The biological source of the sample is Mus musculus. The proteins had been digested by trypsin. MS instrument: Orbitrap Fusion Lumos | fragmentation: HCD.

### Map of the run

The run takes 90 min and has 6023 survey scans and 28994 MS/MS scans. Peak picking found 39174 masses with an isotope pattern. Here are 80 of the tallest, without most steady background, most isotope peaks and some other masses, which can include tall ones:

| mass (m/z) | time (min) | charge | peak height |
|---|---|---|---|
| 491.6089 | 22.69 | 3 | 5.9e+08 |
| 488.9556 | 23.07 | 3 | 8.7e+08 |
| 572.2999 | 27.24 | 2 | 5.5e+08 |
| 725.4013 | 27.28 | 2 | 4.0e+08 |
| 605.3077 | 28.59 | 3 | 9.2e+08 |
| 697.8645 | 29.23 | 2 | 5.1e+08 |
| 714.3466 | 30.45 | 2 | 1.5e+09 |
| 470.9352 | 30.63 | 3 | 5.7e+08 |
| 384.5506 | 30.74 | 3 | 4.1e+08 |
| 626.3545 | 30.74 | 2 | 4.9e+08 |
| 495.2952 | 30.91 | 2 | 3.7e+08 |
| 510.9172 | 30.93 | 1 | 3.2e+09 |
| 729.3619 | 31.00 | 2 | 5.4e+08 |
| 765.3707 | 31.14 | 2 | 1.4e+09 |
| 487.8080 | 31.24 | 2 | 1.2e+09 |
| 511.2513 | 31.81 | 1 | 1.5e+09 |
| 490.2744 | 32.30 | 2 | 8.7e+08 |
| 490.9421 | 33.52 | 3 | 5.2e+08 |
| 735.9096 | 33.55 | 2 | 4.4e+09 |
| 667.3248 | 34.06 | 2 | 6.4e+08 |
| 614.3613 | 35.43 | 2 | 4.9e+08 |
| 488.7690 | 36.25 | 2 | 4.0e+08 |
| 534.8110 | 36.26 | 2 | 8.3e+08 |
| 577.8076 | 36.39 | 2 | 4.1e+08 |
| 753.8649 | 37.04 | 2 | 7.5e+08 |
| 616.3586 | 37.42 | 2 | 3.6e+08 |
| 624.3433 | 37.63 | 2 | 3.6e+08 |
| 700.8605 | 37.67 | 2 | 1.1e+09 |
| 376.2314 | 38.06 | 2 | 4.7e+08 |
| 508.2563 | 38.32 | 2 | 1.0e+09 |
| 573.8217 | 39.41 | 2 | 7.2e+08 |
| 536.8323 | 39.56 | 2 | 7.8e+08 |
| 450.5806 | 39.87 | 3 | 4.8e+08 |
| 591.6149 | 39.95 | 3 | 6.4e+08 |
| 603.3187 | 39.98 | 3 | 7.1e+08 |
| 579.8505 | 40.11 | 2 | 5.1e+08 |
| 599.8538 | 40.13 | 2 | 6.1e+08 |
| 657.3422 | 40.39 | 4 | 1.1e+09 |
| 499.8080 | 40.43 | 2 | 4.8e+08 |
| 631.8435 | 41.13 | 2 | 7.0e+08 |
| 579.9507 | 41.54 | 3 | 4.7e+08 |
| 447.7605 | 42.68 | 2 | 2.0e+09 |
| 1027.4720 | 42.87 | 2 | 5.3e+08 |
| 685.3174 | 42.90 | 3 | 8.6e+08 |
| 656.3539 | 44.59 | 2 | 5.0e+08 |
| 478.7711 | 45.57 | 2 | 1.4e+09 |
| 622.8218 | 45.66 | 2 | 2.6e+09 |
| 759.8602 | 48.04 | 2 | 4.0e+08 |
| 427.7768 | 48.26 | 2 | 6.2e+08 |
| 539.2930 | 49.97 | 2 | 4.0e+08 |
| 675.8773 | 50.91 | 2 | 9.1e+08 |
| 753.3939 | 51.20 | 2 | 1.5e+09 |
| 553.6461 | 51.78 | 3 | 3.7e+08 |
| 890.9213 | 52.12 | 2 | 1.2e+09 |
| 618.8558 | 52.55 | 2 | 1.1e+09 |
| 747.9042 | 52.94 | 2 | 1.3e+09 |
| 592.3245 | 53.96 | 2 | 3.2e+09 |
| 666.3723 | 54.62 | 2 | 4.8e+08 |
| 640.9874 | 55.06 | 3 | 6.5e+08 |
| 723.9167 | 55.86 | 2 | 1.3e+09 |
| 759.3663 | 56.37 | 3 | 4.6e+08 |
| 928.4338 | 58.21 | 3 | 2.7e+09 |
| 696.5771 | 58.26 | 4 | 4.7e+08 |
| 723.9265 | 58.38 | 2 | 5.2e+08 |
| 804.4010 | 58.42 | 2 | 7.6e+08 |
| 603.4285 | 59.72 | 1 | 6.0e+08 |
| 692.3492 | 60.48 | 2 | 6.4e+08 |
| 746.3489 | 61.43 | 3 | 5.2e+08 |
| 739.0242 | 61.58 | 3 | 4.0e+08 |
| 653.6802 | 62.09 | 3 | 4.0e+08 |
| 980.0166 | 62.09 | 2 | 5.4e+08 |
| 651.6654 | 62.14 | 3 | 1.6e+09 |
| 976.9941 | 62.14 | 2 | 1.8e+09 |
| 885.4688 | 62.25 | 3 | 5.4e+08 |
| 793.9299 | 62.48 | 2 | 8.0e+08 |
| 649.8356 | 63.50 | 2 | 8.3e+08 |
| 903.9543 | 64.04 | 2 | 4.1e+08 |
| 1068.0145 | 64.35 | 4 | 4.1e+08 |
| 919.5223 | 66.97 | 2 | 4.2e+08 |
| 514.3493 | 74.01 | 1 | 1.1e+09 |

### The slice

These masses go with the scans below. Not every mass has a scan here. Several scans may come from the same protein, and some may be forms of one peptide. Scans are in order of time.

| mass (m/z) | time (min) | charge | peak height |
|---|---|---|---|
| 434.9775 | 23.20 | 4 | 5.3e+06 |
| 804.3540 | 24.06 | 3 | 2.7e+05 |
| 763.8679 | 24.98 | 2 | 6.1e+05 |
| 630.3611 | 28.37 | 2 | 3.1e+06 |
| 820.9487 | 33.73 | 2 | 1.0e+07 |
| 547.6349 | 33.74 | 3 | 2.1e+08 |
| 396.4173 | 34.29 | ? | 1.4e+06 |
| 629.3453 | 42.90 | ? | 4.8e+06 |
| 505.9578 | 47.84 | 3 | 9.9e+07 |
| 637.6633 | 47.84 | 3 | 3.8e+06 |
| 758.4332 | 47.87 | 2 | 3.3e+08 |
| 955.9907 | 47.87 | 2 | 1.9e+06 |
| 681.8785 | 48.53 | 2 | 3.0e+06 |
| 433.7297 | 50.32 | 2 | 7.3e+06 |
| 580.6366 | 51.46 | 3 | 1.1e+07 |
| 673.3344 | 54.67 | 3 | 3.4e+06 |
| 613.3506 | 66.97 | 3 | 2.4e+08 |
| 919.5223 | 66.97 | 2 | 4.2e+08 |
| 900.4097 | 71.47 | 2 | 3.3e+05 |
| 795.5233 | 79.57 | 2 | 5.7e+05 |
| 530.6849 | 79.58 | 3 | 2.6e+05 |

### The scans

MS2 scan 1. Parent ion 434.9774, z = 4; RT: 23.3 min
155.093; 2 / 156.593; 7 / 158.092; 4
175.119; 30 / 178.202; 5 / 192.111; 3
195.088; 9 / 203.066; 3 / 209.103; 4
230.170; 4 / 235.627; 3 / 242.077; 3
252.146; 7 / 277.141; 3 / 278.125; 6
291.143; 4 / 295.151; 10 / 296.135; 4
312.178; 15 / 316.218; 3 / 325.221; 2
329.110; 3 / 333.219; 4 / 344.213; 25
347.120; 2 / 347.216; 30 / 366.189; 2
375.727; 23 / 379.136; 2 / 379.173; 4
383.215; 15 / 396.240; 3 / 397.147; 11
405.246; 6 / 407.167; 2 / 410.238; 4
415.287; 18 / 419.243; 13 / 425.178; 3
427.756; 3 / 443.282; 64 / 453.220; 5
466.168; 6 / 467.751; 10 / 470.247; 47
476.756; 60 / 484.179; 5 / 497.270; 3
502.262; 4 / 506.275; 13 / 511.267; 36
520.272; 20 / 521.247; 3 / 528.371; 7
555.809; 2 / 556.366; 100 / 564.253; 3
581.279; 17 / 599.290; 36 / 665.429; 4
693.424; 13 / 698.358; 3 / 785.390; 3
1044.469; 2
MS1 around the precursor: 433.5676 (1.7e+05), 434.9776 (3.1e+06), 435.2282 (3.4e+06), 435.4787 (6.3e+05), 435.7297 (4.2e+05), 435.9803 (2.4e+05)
Interpretation: [TMT6plex]-NVIHGSDSVESAHR
Confidence: firm, 99%
Source protein: Nucleoside diphosphate kinase 3 (Nme3, Q9WV85)
Annotation: y1 = 175.119 | y2 = 312.178 | y2^2 = 156.593 | y3 = 383.215 | y3^2 = 192.111 | y4 = 470.247 | y4^2 = 235.627 | y5 = 599.290 | y6 = 698.358 | y7 = 785.390 | y10 = 1044.469 | y11^4 = 296.135 | b1 = 344.213 | b2 = 443.282 | b3 = 556.366 | b4 = 693.424 | b4^2 = 347.216 | b5^2 = 375.727 | b6^2 = 419.243 | b7^2 = 476.756 | b8^2 = 520.272 | y1-17 = 158.092 | y2-17 = 295.151 | y3-17 = 366.189 | y4-17 = 453.220 | y5-18 = 581.279 | y5-18^2 = 291.143 | b6-18^2 = 410.238 | b7-18^2 = 467.751 | b8-18^2 = 511.267 | a1 = 316.218 | a2 = 415.287 | a3 = 528.371 | a4 = 665.429 | int(HG) = 195.088 | int(SD) = 203.066 | int(AH) = 209.103 | int(GSDS) = 347.120 | int(HGSD) = 397.147 | int(ESAH) = 425.178 | tag ion = 230.170

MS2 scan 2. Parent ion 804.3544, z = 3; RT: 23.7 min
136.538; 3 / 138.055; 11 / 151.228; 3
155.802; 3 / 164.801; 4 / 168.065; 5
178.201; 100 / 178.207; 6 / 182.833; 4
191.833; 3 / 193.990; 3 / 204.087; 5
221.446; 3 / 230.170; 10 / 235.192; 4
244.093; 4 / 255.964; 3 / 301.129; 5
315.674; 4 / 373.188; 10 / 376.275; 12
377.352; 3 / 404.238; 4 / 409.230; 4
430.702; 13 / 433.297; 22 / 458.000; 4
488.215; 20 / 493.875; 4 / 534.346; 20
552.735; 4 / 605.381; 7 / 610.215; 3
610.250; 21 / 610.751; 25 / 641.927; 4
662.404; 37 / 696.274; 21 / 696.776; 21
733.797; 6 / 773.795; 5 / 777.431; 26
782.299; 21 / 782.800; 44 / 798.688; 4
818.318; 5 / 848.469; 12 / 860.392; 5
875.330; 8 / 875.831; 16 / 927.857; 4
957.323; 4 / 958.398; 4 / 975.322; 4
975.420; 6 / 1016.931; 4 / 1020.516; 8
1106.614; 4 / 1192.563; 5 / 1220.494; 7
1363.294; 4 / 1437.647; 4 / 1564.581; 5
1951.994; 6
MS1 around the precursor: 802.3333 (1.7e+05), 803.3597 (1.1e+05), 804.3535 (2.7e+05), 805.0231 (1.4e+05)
Interpretation: [TMT6plex]-ERDDDDEDGDGDADGATGK[TMT6plex]
Confidence: firm, 99%
Source protein: Methionine aminopeptidase 2 (Metap2, O08663)
Annotation: y1 = 376.275 | y2 = 433.297 | y3 = 534.346 | y4 = 605.381 | y5 = 662.404 | y6 = 777.431 | y7 = 848.469 | y9 = 1020.516 | y11 = 1192.563 | b3^2 = 315.674 | b4^2 = 373.188 | b5 = 860.392 | b5^2 = 430.702 | b6 = 975.420 | b6^2 = 488.215 | b7^2 = 552.735 | b8^2 = 610.250 | b10^2 = 696.274 | b12^2 = 782.299 | b14^2 = 875.330 | b6-17 = 958.398 | int(GDA) = 244.093 | tag ion = 230.170 | b8^2 isotope = 610.751 | b10^2 isotope = 696.776 | b14^2 isotope = 875.831

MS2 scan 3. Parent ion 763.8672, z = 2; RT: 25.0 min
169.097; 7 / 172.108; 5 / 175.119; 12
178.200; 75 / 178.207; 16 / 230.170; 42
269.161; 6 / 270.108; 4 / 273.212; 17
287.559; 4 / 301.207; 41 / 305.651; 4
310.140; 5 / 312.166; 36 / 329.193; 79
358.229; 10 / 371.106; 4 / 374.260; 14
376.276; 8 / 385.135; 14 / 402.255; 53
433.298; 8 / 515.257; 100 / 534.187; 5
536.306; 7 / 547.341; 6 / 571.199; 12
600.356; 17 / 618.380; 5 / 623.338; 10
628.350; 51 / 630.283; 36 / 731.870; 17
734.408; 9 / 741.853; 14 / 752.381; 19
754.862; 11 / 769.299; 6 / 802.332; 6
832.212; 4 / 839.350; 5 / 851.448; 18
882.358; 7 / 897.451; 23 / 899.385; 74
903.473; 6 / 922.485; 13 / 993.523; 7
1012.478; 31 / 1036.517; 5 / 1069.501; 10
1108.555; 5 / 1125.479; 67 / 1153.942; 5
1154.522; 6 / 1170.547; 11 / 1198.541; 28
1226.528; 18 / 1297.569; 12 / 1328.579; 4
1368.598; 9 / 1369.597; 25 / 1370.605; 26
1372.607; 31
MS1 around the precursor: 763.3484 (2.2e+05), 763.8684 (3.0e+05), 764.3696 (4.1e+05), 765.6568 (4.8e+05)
Interpretation: [TMT6plex]-ATPEPGDDGEPGR
Confidence: firm, 99%
Source protein: Isoform 5 of Rho guanine nucleotide exchange factor 1 (Arhgef1, Q61210-5) (or a close relative)
Annotation: y1 = 175.119 | y3 = 329.193 | y5 = 515.257 | y6 = 630.283 | y8 = 802.332 | y9 = 899.385 | y11 = 1125.479 | y12 = 1226.528 | b1 = 301.207 | b2 = 402.255 | b4 = 628.350 | b7 = 897.451 | b8 = 1012.478 | b9 = 1069.501 | b10 = 1198.541 | y3-17 = 312.166 | y9-17 = 882.358 | a1 = 273.212 | a2 = 374.260 | a4 = 600.356 | a10 = 1170.547 | prec-18^2 = 754.862 | int(PGD) = 270.108 | int(PGDD) = 385.135 | int(PGDDGE) = 571.199 | tag ion = 230.170

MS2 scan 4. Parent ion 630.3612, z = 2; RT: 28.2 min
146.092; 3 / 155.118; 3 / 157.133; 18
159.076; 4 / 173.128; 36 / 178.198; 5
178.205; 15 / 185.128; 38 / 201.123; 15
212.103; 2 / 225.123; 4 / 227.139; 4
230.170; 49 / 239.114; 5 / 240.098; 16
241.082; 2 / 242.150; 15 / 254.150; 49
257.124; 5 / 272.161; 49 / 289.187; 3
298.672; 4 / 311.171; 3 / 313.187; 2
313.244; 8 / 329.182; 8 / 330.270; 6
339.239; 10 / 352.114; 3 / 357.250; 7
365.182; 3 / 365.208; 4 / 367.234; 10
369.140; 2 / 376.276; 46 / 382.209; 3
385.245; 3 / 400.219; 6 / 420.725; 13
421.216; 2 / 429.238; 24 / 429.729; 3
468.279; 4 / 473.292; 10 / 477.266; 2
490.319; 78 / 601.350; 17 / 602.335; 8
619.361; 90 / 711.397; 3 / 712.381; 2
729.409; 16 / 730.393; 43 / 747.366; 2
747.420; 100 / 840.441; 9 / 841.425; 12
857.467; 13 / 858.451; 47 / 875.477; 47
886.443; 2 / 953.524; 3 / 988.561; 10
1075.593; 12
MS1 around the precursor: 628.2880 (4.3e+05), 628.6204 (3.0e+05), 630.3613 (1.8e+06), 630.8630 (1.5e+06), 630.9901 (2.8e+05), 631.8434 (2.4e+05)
Interpretation: LASLQQENK[TMT6plex]
Confidence: firm, 99%
Source protein: Coiled-coil domain-containing protein 6 (Ccdc6, D3YZP9)
Annotation: y1 = 376.276 | y2 = 490.319 | y3 = 619.361 | y4 = 747.420 | y5 = 875.477 | y6 = 988.561 | y7 = 1075.593 | b2 = 185.128 | b3 = 272.161 | b4 = 385.245 | y2-17 = 473.292 | y3-18 = 601.350 | y3-17 = 602.335 | y4-18 = 729.409 | y4-17 = 730.393 | y4-18^2 = 365.208 | y5-18 = 857.467 | y5-17 = 858.451 | y5-18^2 = 429.238 | y5-17^2 = 429.729 | b3-18 = 254.150 | b4-18 = 367.234 | a2 = 157.133 | a4 = 357.250 | int(AS) = 159.076 | int(SL-28) = 173.128 | int(SL) = 201.123 | int(LQ) = 242.150 | int(QQ) = 257.124 | int(SLQ-18) = 311.171 | int(SLQ) = 329.182 | int(ASLQ) = 400.219 | tag ion = 230.170

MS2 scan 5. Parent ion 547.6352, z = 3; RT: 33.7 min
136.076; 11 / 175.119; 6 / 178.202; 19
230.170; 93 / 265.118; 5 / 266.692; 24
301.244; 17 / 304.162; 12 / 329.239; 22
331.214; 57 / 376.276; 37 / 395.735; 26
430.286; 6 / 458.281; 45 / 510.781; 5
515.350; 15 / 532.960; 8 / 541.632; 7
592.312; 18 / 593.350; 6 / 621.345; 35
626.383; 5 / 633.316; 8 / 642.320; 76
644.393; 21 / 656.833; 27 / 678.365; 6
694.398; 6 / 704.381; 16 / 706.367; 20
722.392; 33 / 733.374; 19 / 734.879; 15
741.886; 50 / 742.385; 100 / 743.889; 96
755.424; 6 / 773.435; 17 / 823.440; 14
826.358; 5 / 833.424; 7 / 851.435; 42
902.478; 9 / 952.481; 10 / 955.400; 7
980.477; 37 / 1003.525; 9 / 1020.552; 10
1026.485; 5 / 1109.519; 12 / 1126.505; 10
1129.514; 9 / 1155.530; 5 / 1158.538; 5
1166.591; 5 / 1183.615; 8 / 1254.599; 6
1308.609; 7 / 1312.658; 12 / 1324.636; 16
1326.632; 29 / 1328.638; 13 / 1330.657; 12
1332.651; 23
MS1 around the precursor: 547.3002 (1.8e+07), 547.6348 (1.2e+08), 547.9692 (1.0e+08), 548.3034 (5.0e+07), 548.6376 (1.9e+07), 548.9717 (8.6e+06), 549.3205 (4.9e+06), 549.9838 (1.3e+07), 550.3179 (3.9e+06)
Interpretation: [TMT6plex]-VEYTEEERK[TMT6plex]
Confidence: firm, 99%
Source protein: Phenylalanine-4-hydroxylase (Pah, P16331)
Annotation: y1 = 376.276 | y2^2 = 266.692 | y3^2 = 331.214 | y4^2 = 395.735 | y6 = 1020.552 | y6^2 = 510.781 | y7 = 1183.615 | y7^2 = 592.312 | y8 = 1312.658 | y8^2 = 656.833 | b1 = 329.239 | b2 = 458.281 | b3 = 621.345 | b4 = 722.392 | b5 = 851.435 | b6 = 980.477 | b7 = 1109.519 | b8^2 = 633.316 | y2-17 = 515.350 | y3-17 = 644.393 | y4-17 = 773.435 | y5-17 = 902.478 | y6-17 = 1003.525 | y7-17 = 1166.591 | b4-18 = 704.381 | b5-18 = 833.424 | a1 = 301.244 | a2 = 430.286 | a3 = 593.350 | a4 = 694.398 | a5 = 823.440 | a6 = 952.481 | prec-18^3 = 541.632 | int(YT) = 265.118 | immonium Y = 136.076 | tag ion = 230.170

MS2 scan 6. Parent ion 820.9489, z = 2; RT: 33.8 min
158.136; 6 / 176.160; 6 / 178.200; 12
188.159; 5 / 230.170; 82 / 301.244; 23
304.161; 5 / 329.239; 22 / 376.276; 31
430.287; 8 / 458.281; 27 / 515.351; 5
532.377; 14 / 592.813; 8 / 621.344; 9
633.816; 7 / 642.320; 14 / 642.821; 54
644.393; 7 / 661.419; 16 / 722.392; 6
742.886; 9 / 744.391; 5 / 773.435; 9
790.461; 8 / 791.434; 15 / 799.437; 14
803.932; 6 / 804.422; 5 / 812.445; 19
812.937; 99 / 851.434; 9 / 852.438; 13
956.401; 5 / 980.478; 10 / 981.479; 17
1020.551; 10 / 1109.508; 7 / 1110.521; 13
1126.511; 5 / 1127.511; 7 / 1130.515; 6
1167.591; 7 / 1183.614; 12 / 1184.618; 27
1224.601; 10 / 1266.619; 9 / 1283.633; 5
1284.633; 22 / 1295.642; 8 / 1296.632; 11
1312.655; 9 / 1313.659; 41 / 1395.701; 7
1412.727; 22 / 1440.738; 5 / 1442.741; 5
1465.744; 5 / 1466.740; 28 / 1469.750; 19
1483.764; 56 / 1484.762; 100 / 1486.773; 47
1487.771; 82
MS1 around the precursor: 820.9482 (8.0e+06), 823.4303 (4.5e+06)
The same neutral mass as scan 5, in a different charge state and at about the same time. Recurring here: scan 5's b3, b4, b5, b6, y1, y6, y7 and y8.
Interpretation: [TMT6plex]-VEYTEEERK[TMT6plex]
Confidence: firm, 99%
Source protein: Phenylalanine-4-hydroxylase (Pah, P16331)
Annotation: y1 = 376.276 | y2 = 532.377 | y3 = 661.419 | y4 = 790.461 | y6 = 1020.551 | y7 = 1183.614 | y8 = 1312.655 | b1 = 329.239 | b2 = 458.281 | b3 = 621.344 | b4 = 722.392 | b5 = 851.434 | b6 = 980.478 | y2-17 = 515.351 | y3-17 = 644.393 | y4-17 = 773.435 | y8-17 = 1295.642 | a1 = 301.244 | a2 = 430.287 | tag ion = 230.170

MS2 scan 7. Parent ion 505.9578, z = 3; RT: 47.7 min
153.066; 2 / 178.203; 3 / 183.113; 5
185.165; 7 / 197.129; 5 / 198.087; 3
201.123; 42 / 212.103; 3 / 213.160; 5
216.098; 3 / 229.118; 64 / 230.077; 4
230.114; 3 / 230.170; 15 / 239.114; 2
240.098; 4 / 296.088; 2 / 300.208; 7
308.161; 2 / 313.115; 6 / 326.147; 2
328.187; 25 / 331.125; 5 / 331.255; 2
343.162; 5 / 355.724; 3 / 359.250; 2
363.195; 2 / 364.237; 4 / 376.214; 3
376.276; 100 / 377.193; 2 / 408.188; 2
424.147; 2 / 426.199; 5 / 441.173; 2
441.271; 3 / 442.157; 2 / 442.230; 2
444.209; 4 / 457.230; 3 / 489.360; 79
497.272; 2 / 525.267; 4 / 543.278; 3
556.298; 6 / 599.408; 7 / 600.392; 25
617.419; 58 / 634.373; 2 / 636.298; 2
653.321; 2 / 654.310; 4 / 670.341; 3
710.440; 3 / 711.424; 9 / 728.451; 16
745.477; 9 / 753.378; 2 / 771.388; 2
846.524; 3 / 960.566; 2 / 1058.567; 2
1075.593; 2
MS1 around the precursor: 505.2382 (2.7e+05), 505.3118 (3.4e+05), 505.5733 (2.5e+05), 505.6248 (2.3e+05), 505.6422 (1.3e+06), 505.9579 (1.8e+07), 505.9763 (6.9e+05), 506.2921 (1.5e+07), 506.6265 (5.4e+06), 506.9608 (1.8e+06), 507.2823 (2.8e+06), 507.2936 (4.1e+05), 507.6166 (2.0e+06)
Interpretation: VEVLDNTQQLK[TMT6plex]
Confidence: firm, 99%
Source protein: Phenylalanine-4-hydroxylase (Pah, P16331)
Annotation: y1 = 376.276 | y2 = 489.360 | y3 = 617.419 | y4 = 745.477 | y5 = 846.524 | y6 = 960.566 | y7 = 1075.593 | b2 = 229.118 | b3 = 328.187 | b4 = 441.271 | b5 = 556.298 | b6 = 670.341 | b7 = 771.388 | y1-17 = 359.250 | y3-18 = 599.408 | y3-17 = 600.392 | y4-17 = 728.451 | y7-17 = 1058.567 | b6-17 = 653.321 | b7-18 = 753.378 | a2 = 201.123 | int(VL-28) = 185.165 | int(NT-18) = 198.087 | int(TQ-18) = 212.103 | int(VL) = 213.160 | int(NT) = 216.098 | int(DN) = 230.077 | int(TQ) = 230.114 | int(DNT-18) = 313.115 | int(DNT) = 331.125 | int(LDN) = 343.162 | int(VLDN) = 442.230 | int(LDNT) = 444.209 | int(EVLD) = 457.230 | tag ion = 230.170

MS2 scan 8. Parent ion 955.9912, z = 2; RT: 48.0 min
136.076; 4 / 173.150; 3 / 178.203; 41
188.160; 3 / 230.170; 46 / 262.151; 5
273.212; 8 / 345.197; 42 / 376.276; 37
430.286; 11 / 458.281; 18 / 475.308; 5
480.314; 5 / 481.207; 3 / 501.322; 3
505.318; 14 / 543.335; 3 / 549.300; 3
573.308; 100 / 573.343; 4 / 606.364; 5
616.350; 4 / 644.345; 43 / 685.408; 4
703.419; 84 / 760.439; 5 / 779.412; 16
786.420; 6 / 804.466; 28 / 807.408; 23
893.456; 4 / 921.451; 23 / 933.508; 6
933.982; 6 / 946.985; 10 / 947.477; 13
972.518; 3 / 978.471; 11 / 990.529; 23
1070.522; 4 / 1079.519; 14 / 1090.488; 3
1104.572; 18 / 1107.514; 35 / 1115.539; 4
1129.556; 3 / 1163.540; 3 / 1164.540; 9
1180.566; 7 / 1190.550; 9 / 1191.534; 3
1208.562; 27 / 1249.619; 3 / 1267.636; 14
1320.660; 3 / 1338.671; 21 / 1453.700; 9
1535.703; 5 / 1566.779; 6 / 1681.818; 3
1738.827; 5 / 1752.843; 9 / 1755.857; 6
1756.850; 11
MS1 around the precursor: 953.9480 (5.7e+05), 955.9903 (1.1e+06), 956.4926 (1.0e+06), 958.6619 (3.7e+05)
Interpretation: [TMT6plex]-DIN[Deamidated]AYNGETPTEK[TMT6plex]
Confidence: firm, 99%
Source protein: Peroxiredoxin-6 (Prdx6, O08709)
Annotation: y1 = 376.276 | y2 = 505.318 | y3 = 606.364 | y4 = 703.419 | y5 = 804.466 | y6 = 933.508 | y7 = 990.529 | y8 = 1104.572 | y9 = 1267.636 | y10 = 1338.671 | y11 = 1453.700 | y12 = 1566.779 | b1 = 345.197 | b2 = 458.281 | b3 = 573.308 | b4 = 644.345 | b5 = 807.408 | b6 = 921.451 | b7 = 978.471 | b8 = 1107.514 | b9 = 1208.562 | b12 = 1535.703 | y4-18 = 685.408 | y7-18 = 972.518 | y9-18 = 1249.619 | y10-18 = 1320.660 | b8-17 = 1090.488 | b9-18 = 1190.550 | b9-17 = 1191.534 | a2 = 430.286 | a4 = 616.350 | a5 = 779.412 | a6 = 893.456 | a8 = 1079.519 | a9 = 1180.566 | prec-18^2 = 946.985 | prec-17^2 = 947.477 | immonium Y = 136.076 | tag ion = 230.170

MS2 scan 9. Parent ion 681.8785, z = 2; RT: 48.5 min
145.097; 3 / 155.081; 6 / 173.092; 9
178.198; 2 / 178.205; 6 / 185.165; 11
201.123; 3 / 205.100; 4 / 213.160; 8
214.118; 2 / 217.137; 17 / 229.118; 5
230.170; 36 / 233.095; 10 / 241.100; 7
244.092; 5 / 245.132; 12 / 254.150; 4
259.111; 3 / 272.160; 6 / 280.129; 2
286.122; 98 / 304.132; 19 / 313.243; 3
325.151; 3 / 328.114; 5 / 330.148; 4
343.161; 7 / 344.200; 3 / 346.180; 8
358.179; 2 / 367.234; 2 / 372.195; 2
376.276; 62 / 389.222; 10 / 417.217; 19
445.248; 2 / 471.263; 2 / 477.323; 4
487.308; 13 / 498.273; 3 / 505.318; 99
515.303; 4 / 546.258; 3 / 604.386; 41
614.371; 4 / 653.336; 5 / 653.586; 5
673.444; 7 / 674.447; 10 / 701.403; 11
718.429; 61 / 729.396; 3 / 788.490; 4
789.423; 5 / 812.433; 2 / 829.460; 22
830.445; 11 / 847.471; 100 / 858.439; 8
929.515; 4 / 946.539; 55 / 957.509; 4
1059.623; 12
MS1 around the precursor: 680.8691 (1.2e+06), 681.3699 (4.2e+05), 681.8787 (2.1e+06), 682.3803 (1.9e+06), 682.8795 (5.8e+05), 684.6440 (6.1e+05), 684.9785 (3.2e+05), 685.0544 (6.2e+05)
Interpretation: ATMLVENVEK[TMT6plex]
Confidence: firm, 99%
Source protein: Long-chain-fatty-acid--CoA ligase 5 (Acsl5, Q8JZR0)
Annotation: y1 = 376.276 | y2 = 505.318 | y3 = 604.386 | y4 = 718.429 | y5 = 847.471 | y6 = 946.539 | y7 = 1059.623 | b2 = 173.092 | b3 = 304.132 | b4 = 417.217 | b8 = 858.439 | y2-18 = 487.308 | y4-17 = 701.403 | y5-18 = 829.460 | y5-17 = 830.445 | y6-17 = 929.515 | b2-18 = 155.081 | b3-18 = 286.122 | b5-18 = 498.273 | a2 = 145.097 | a4 = 389.222 | int(LV-28) = 185.165 | int(VE-28) = 201.123 | int(TM-28) = 205.100 | int(LV) = 213.160 | int(NV) = 214.118 | int(ML-28) = 217.137 | int(VE) = 229.118 | int(TM) = 233.095 | int(EN) = 244.092 | int(ML) = 245.132 | int(VEN-18) = 325.151 | int(VEN) = 343.161 | int(MLV) = 344.200 | int(TML) = 346.180 | int(TMLV) = 445.248 | tag ion = 230.170

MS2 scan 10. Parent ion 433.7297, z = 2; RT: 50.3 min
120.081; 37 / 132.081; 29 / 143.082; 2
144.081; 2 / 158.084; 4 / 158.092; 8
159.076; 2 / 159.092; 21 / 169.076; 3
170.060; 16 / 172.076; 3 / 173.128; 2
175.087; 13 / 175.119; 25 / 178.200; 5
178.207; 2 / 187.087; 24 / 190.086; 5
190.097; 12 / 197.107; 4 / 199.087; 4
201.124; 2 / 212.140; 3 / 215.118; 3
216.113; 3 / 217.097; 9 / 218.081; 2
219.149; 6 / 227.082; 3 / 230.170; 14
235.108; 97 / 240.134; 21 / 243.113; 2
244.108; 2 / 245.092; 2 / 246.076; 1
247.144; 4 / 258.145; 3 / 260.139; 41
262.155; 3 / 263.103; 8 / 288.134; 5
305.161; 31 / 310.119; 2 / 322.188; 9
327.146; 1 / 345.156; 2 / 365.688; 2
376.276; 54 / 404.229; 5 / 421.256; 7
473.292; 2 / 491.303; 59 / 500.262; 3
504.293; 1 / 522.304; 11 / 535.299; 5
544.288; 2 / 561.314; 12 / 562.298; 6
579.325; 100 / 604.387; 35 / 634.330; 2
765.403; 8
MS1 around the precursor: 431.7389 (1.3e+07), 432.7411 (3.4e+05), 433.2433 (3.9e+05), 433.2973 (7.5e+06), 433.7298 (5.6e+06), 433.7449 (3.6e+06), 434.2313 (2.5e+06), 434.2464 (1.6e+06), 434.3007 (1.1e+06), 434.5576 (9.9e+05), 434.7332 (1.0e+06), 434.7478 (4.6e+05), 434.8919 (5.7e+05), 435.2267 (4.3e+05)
Interpretation: TWGTVFR
Confidence: firm, 99%
Source protein: Phenylalanine-4-hydroxylase (Pah, P16331)
Annotation: y1 = 175.119 | y2 = 322.188 | y3 = 421.256 | y4 = 522.304 | y5 = 579.325 | y6 = 765.403 | b2 = 288.134 | b3 = 345.156 | y1-17 = 158.092 | y2-17 = 305.161 | y3-17 = 404.229 | y4-18 = 504.293 | y5-18 = 561.314 | y5-17 = 562.298 | b3-18 = 327.146 | a2 = 260.139 | int(GT) = 159.076 | int(TV-28) = 173.128 | int(TV) = 201.124 | int(WG-28) = 216.113 | int(VF-28) = 219.149 | int(GTV-18) = 240.134 | int(WG) = 244.108 | int(VF) = 247.144 | int(GTV) = 258.145 | immonium F = 120.081 | immonium W = 159.092

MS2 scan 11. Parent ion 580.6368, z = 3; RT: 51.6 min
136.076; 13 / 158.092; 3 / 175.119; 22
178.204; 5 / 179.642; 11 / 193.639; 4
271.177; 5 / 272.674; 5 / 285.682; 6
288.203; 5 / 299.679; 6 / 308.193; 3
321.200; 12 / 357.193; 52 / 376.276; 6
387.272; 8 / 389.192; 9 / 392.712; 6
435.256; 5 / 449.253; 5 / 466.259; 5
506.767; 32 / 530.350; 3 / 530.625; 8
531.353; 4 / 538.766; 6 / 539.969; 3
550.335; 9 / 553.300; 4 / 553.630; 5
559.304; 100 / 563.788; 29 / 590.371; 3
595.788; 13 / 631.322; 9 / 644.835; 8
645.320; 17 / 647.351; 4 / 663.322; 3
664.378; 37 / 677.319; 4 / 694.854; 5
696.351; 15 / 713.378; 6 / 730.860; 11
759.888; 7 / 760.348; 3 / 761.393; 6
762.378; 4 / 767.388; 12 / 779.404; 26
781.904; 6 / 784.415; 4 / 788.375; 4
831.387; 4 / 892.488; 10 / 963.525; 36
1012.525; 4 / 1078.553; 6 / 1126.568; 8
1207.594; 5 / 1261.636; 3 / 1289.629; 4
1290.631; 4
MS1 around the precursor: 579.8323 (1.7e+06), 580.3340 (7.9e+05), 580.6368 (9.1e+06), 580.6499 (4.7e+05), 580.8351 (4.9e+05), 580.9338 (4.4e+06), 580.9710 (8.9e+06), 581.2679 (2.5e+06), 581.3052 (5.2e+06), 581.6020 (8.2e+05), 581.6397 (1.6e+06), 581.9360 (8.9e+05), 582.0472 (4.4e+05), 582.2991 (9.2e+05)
Interpretation: [TMT6plex]-RM[Oxidation]EDALDNYVIR
Confidence: firm, 99%
Source protein: Propionyl-CoA carboxylase alpha chain, mitochondrial (Pcca, Q91ZA3)
Annotation: y1 = 175.119 | y2 = 288.203 | y3 = 387.272 | y4 = 550.335 | y5 = 664.378 | y6 = 779.404 | y7 = 892.488 | y8 = 963.525 | y9 = 1078.553 | y10 = 1207.594 | b1^2 = 193.639 | b4^2 = 389.192 | b7^2 = 538.766 | b8^2 = 595.788 | b9^2 = 677.319 | y1-17 = 158.092 | y2-17 = 271.177 | y5-17 = 647.351 | y6-18 = 761.393 | y6-17 = 762.378 | y11-64 = 1290.631 | b3-17 = 645.320 | b4-64 = 713.378 | b4-17 = 760.348 | b5-64 = 784.415 | b5-17 = 831.387 | b7-64 = 1012.525 | b8-64 = 1126.568 | b9-64 = 1289.629 | prec-64^3 = 559.304 | immonium Y = 136.076

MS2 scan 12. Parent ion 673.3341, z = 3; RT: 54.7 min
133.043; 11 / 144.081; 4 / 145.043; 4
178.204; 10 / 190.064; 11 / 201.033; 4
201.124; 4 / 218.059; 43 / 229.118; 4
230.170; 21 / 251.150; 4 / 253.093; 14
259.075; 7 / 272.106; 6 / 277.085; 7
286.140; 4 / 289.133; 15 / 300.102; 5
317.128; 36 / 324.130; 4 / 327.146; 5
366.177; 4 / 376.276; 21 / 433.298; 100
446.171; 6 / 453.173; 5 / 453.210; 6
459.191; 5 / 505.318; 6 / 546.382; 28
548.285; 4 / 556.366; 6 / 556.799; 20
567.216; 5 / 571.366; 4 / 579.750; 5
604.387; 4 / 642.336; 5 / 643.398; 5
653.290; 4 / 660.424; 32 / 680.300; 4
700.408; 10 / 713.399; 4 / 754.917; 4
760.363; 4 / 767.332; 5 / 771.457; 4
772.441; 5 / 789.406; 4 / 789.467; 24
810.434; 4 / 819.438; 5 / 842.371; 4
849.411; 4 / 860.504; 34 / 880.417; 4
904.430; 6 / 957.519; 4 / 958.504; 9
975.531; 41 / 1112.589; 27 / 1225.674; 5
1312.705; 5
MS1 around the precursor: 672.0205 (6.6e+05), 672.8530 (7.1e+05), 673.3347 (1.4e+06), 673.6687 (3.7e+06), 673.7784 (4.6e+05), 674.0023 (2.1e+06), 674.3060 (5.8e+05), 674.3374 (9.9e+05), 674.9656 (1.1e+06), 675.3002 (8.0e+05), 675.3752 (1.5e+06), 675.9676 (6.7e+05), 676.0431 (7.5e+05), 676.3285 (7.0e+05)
Interpretation: C[Carbamidomethyl]GVEM[Oxidation]LSLHDAENIGK[TMT6plex]
Confidence: firm, 99%
Source protein: Long-chain-fatty-acid--CoA ligase 5 (Acsl5, Q8JZR0)
Annotation: y1 = 376.276 | y2 = 433.298 | y3 = 546.382 | y4 = 660.424 | y5 = 789.467 | y6 = 860.504 | y7 = 975.531 | y8 = 1112.589 | y8^2 = 556.799 | y9 = 1225.674 | y10 = 1312.705 | y11^2 = 713.399 | b2 = 218.059 | b3 = 317.128 | b4 = 446.171 | b10^2 = 579.750 | y4-17 = 643.398 | y5-18 = 771.457 | y5-17 = 772.441 | y7-18 = 957.519 | y7-17 = 958.504 | y8-17^2 = 548.285 | a1 = 133.043 | a2 = 190.064 | a3 = 289.133 | int(LS) = 201.124 | int(VE) = 229.118 | int(LH) = 251.150 | int(HD) = 253.093 | int(EM[Oxidation]-18) = 259.075 | int(EM[Oxidation]) = 277.085 | int(GVE) = 286.140 | int(HDA) = 324.130 | int(LHD) = 366.177 | int(HDAE) = 453.173 | int(SLHD) = 453.210 | tag ion = 230.170

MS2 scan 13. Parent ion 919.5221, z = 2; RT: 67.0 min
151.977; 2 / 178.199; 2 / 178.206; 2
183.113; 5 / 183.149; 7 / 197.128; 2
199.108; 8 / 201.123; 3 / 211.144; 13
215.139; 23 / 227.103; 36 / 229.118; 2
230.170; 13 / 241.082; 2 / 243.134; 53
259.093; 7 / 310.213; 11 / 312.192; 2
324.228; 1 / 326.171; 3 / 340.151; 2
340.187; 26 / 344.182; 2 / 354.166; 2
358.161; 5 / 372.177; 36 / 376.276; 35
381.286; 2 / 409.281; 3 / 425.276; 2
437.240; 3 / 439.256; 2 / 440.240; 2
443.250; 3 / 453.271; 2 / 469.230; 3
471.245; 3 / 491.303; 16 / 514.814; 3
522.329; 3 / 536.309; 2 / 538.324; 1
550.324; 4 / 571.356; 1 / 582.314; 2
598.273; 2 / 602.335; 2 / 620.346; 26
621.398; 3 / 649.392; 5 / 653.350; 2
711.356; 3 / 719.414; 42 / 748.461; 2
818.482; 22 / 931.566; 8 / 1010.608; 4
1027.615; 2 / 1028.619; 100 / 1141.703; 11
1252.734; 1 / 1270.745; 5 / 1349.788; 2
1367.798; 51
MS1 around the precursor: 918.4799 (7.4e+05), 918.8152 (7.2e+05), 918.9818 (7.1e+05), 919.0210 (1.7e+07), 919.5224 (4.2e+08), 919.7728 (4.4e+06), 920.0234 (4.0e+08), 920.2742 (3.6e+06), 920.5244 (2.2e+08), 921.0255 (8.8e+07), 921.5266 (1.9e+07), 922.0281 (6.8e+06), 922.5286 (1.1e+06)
Interpretation: IEEVPELPLVVEDK[TMT6plex]
Confidence: firm, 99%
Source protein: Large ribosomal subunit protein uL4 (Rpl4, Q9D8E6)
Annotation: y1 = 376.276 | y2 = 491.303 | y3 = 620.346 | y4 = 719.414 | y5 = 818.482 | y6 = 931.566 | y7 = 1028.619 | y7^2 = 514.814 | y8 = 1141.703 | y8^2 = 571.356 | y9 = 1270.745 | y10 = 1367.798 | b2 = 243.134 | b3 = 372.177 | b4 = 471.245 | y3-18 = 602.335 | y7-18 = 1010.608 | y9-18 = 1252.734 | y10-18 = 1349.788 | b3-18 = 354.166 | a2 = 215.139 | a3 = 344.182 | a4 = 443.250 | int(LP-28) = 183.149 | int(VP) = 197.128 | int(PE-28) = 199.108 | int(EV-28) = 201.123 | int(LP) = 211.144 | int(PE) = 227.103 | int(EV) = 229.118 | int(EE-18) = 241.082 | int(EE) = 259.093 | int(PLV) = 310.213 | int(LPL) = 324.228 | int(EVP) = 326.171 | int(EEV-18) = 340.151 | int(PEL) = 340.187 | int(EEV) = 358.161 | int(PLVV) = 409.281 | int(PELP) = 437.240 | int(VPEL) = 439.256 | int(ELPL) = 453.271 | int(PLVVE) = 538.324 | int(PELPL) = 550.324 | int(PELPLV) = 649.392 | int(PLVVED) = 653.350 | tag ion = 230.170

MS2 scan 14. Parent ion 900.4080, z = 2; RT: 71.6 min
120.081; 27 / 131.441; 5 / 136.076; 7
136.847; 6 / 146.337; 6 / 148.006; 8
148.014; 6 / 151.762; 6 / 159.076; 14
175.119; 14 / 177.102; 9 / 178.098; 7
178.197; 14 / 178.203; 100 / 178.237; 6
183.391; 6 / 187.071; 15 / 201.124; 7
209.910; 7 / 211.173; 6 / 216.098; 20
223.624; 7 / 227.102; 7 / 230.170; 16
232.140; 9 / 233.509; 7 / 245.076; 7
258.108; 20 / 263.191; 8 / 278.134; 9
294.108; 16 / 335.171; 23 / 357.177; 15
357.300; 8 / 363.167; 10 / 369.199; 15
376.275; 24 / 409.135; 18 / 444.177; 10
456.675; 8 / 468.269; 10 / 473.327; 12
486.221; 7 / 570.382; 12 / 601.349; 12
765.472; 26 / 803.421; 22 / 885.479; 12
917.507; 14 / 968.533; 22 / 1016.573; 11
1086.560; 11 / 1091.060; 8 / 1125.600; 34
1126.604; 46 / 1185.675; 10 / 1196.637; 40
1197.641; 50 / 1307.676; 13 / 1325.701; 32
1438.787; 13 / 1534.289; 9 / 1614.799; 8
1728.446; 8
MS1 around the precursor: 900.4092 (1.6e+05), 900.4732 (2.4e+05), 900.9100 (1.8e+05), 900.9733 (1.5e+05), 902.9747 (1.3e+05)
Interpretation: not identified

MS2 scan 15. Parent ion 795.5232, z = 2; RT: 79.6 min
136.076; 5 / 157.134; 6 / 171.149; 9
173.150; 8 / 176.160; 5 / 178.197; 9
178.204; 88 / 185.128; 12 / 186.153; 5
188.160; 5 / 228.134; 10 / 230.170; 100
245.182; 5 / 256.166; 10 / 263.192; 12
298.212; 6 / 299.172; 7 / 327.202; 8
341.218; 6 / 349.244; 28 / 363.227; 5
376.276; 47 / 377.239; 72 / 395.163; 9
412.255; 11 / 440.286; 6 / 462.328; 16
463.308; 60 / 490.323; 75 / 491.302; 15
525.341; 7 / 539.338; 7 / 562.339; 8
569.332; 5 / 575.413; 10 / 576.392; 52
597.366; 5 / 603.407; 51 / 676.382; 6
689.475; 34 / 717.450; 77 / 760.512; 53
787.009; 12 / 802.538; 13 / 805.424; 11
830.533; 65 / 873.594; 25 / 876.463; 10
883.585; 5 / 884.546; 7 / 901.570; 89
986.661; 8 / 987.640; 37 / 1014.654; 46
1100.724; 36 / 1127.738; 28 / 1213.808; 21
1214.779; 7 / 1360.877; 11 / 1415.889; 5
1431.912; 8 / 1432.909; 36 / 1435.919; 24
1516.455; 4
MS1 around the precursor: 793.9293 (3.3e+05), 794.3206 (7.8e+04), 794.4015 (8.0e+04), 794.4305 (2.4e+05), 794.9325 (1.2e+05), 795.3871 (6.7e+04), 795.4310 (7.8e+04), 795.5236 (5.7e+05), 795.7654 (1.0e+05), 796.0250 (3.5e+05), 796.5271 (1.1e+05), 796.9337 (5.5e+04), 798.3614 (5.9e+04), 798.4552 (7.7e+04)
Interpretation: [TMT6plex]-FLLNLAIISK[TMT6plex]
Confidence: firm, 99%
Source protein: Long-chain-fatty-acid--CoA ligase 5 (Acsl5, Q8JZR0)
Annotation: y1 = 376.276 | y2 = 463.308 | y3 = 576.392 | y4 = 689.475 | y5 = 760.512 | y6 = 873.594 | y7 = 987.640 | y8 = 1100.724 | y9 = 1213.808 | b1 = 377.239 | b2 = 490.323 | b3 = 603.407 | b4 = 717.450 | b5 = 830.533 | b6 = 901.570 | b7 = 1014.654 | b8 = 1127.738 | b9 = 1214.779 | b6-17 = 884.546 | a1 = 349.244 | a2 = 462.328 | a3 = 575.413 | a5 = 802.538 | a7 = 986.661 | prec-17^2 = 787.009 | int(LA-28) = 157.134 | int(LA) = 185.128 | int(LN) = 228.134 | int(LAI) = 298.212 | int(NLA) = 299.172 | int(LLN) = 341.218 | int(LNLA) = 412.255 | tag ion = 230.170

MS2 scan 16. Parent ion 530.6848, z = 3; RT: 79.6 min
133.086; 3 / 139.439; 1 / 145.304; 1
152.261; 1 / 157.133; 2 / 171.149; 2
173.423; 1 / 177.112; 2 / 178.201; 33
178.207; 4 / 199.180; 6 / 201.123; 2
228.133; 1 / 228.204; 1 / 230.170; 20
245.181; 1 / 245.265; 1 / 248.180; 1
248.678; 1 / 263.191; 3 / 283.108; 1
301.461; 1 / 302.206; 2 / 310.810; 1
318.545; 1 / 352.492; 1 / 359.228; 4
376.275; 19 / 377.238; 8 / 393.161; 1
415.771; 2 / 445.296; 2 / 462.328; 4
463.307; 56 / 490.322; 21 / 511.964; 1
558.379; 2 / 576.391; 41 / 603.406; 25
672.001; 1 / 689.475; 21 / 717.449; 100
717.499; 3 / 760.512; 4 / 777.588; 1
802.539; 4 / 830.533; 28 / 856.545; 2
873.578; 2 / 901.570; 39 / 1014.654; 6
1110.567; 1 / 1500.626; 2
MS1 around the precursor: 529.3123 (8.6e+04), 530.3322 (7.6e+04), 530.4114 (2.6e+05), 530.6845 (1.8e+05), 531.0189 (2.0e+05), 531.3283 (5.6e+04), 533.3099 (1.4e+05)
The same neutral mass as scan 15, at another charge and at about the same time. Recurring here: that scan's b5, b6, b7, y1, y2, y3, y4 and y5.
Interpretation: [TMT6plex]-FLLNLAIISK[TMT6plex]
Confidence: firm, 99%
Source protein: Long-chain-fatty-acid--CoA ligase 5 (Acsl5, Q8JZR0)
Annotation: y1 = 376.275 | y2 = 463.307 | y3 = 576.391 | y4 = 689.475 | y5 = 760.512 | b1 = 377.238 | b2 = 490.322 | b3 = 603.406 | b4 = 717.449 | b5 = 830.533 | b6 = 901.570 | b7 = 1014.654 | y2-18 = 445.296 | y3-18 = 558.379 | a2 = 462.328 | a5 = 802.539 | a6 = 873.578 | int(IS) = 201.123 | int(LN) = 228.133 | tag ion = 230.170

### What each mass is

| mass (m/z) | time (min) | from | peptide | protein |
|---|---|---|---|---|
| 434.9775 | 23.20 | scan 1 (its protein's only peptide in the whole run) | [TMT6plex]-NVIHGSDSVESAHR | Nme3 (rests on one peptide) |
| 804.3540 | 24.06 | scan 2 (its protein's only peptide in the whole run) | [TMT6plex]-ERDDDDEDGDGDADGATGK[TMT6plex] | Metap2 (rests on one peptide) |
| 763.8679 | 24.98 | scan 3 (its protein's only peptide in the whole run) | [TMT6plex]-ATPEPGDDGEPGR | Arhgef1 (or a close relative) (rests on one peptide) |
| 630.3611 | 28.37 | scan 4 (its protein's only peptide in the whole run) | LASLQQENK[TMT6plex] | Ccdc6 (rests on one peptide) |
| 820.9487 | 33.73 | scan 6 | [TMT6plex]-VEYTEEERK[TMT6plex] | Pah |
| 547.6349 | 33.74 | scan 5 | [TMT6plex]-VEYTEEERK[TMT6plex] | Pah |
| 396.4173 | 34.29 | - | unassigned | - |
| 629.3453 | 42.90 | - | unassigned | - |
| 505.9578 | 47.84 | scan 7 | VEVLDNTQQLK[TMT6plex] | Pah |
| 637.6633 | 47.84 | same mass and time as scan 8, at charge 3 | [TMT6plex]-DIN[Deamidated]AYNGETPTEK[TMT6plex] | Prdx6 |
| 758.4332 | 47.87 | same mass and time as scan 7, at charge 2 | VEVLDNTQQLK[TMT6plex] | Pah |
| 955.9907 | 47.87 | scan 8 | [TMT6plex]-DIN[Deamidated]AYNGETPTEK[TMT6plex] | Prdx6 |
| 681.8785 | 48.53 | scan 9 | ATMLVENVEK[TMT6plex] | Acsl5 |
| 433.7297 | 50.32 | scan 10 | TWGTVFR | Pah |
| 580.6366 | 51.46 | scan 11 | [TMT6plex]-RM[Oxidation]EDALDNYVIR | Pcca |
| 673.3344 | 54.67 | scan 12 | C[Carbamidomethyl]GVEM[Oxidation]LSLHDAENIGK[TMT6plex] | Acsl5 |
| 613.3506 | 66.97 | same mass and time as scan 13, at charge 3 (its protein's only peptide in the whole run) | IEEVPELPLVVEDK[TMT6plex] | Rpl4 (rests on one peptide) |
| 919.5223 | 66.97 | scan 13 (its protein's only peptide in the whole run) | IEEVPELPLVVEDK[TMT6plex] | Rpl4 (rests on one peptide) |
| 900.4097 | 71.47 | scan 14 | unassigned | - |
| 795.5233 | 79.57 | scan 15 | [TMT6plex]-FLLNLAIISK[TMT6plex] | Acsl5 |
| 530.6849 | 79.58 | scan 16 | [TMT6plex]-FLLNLAIISK[TMT6plex] | Acsl5 |

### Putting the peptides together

- Scans 5, 6, 7 and 10: 3 peptides of Phenylalanine-4-hydroxylase (Pah, P16331). These scans cover residues 177-192 and 421-431 of its 453 residues.
- Scans 9, 12, 15 and 16: 3 peptides of Long-chain-fatty-acid--CoA ligase 5 (Acsl5, Q8JZR0). These scans cover residues 191-200, 226-241 and 373-382 of its 683 residues.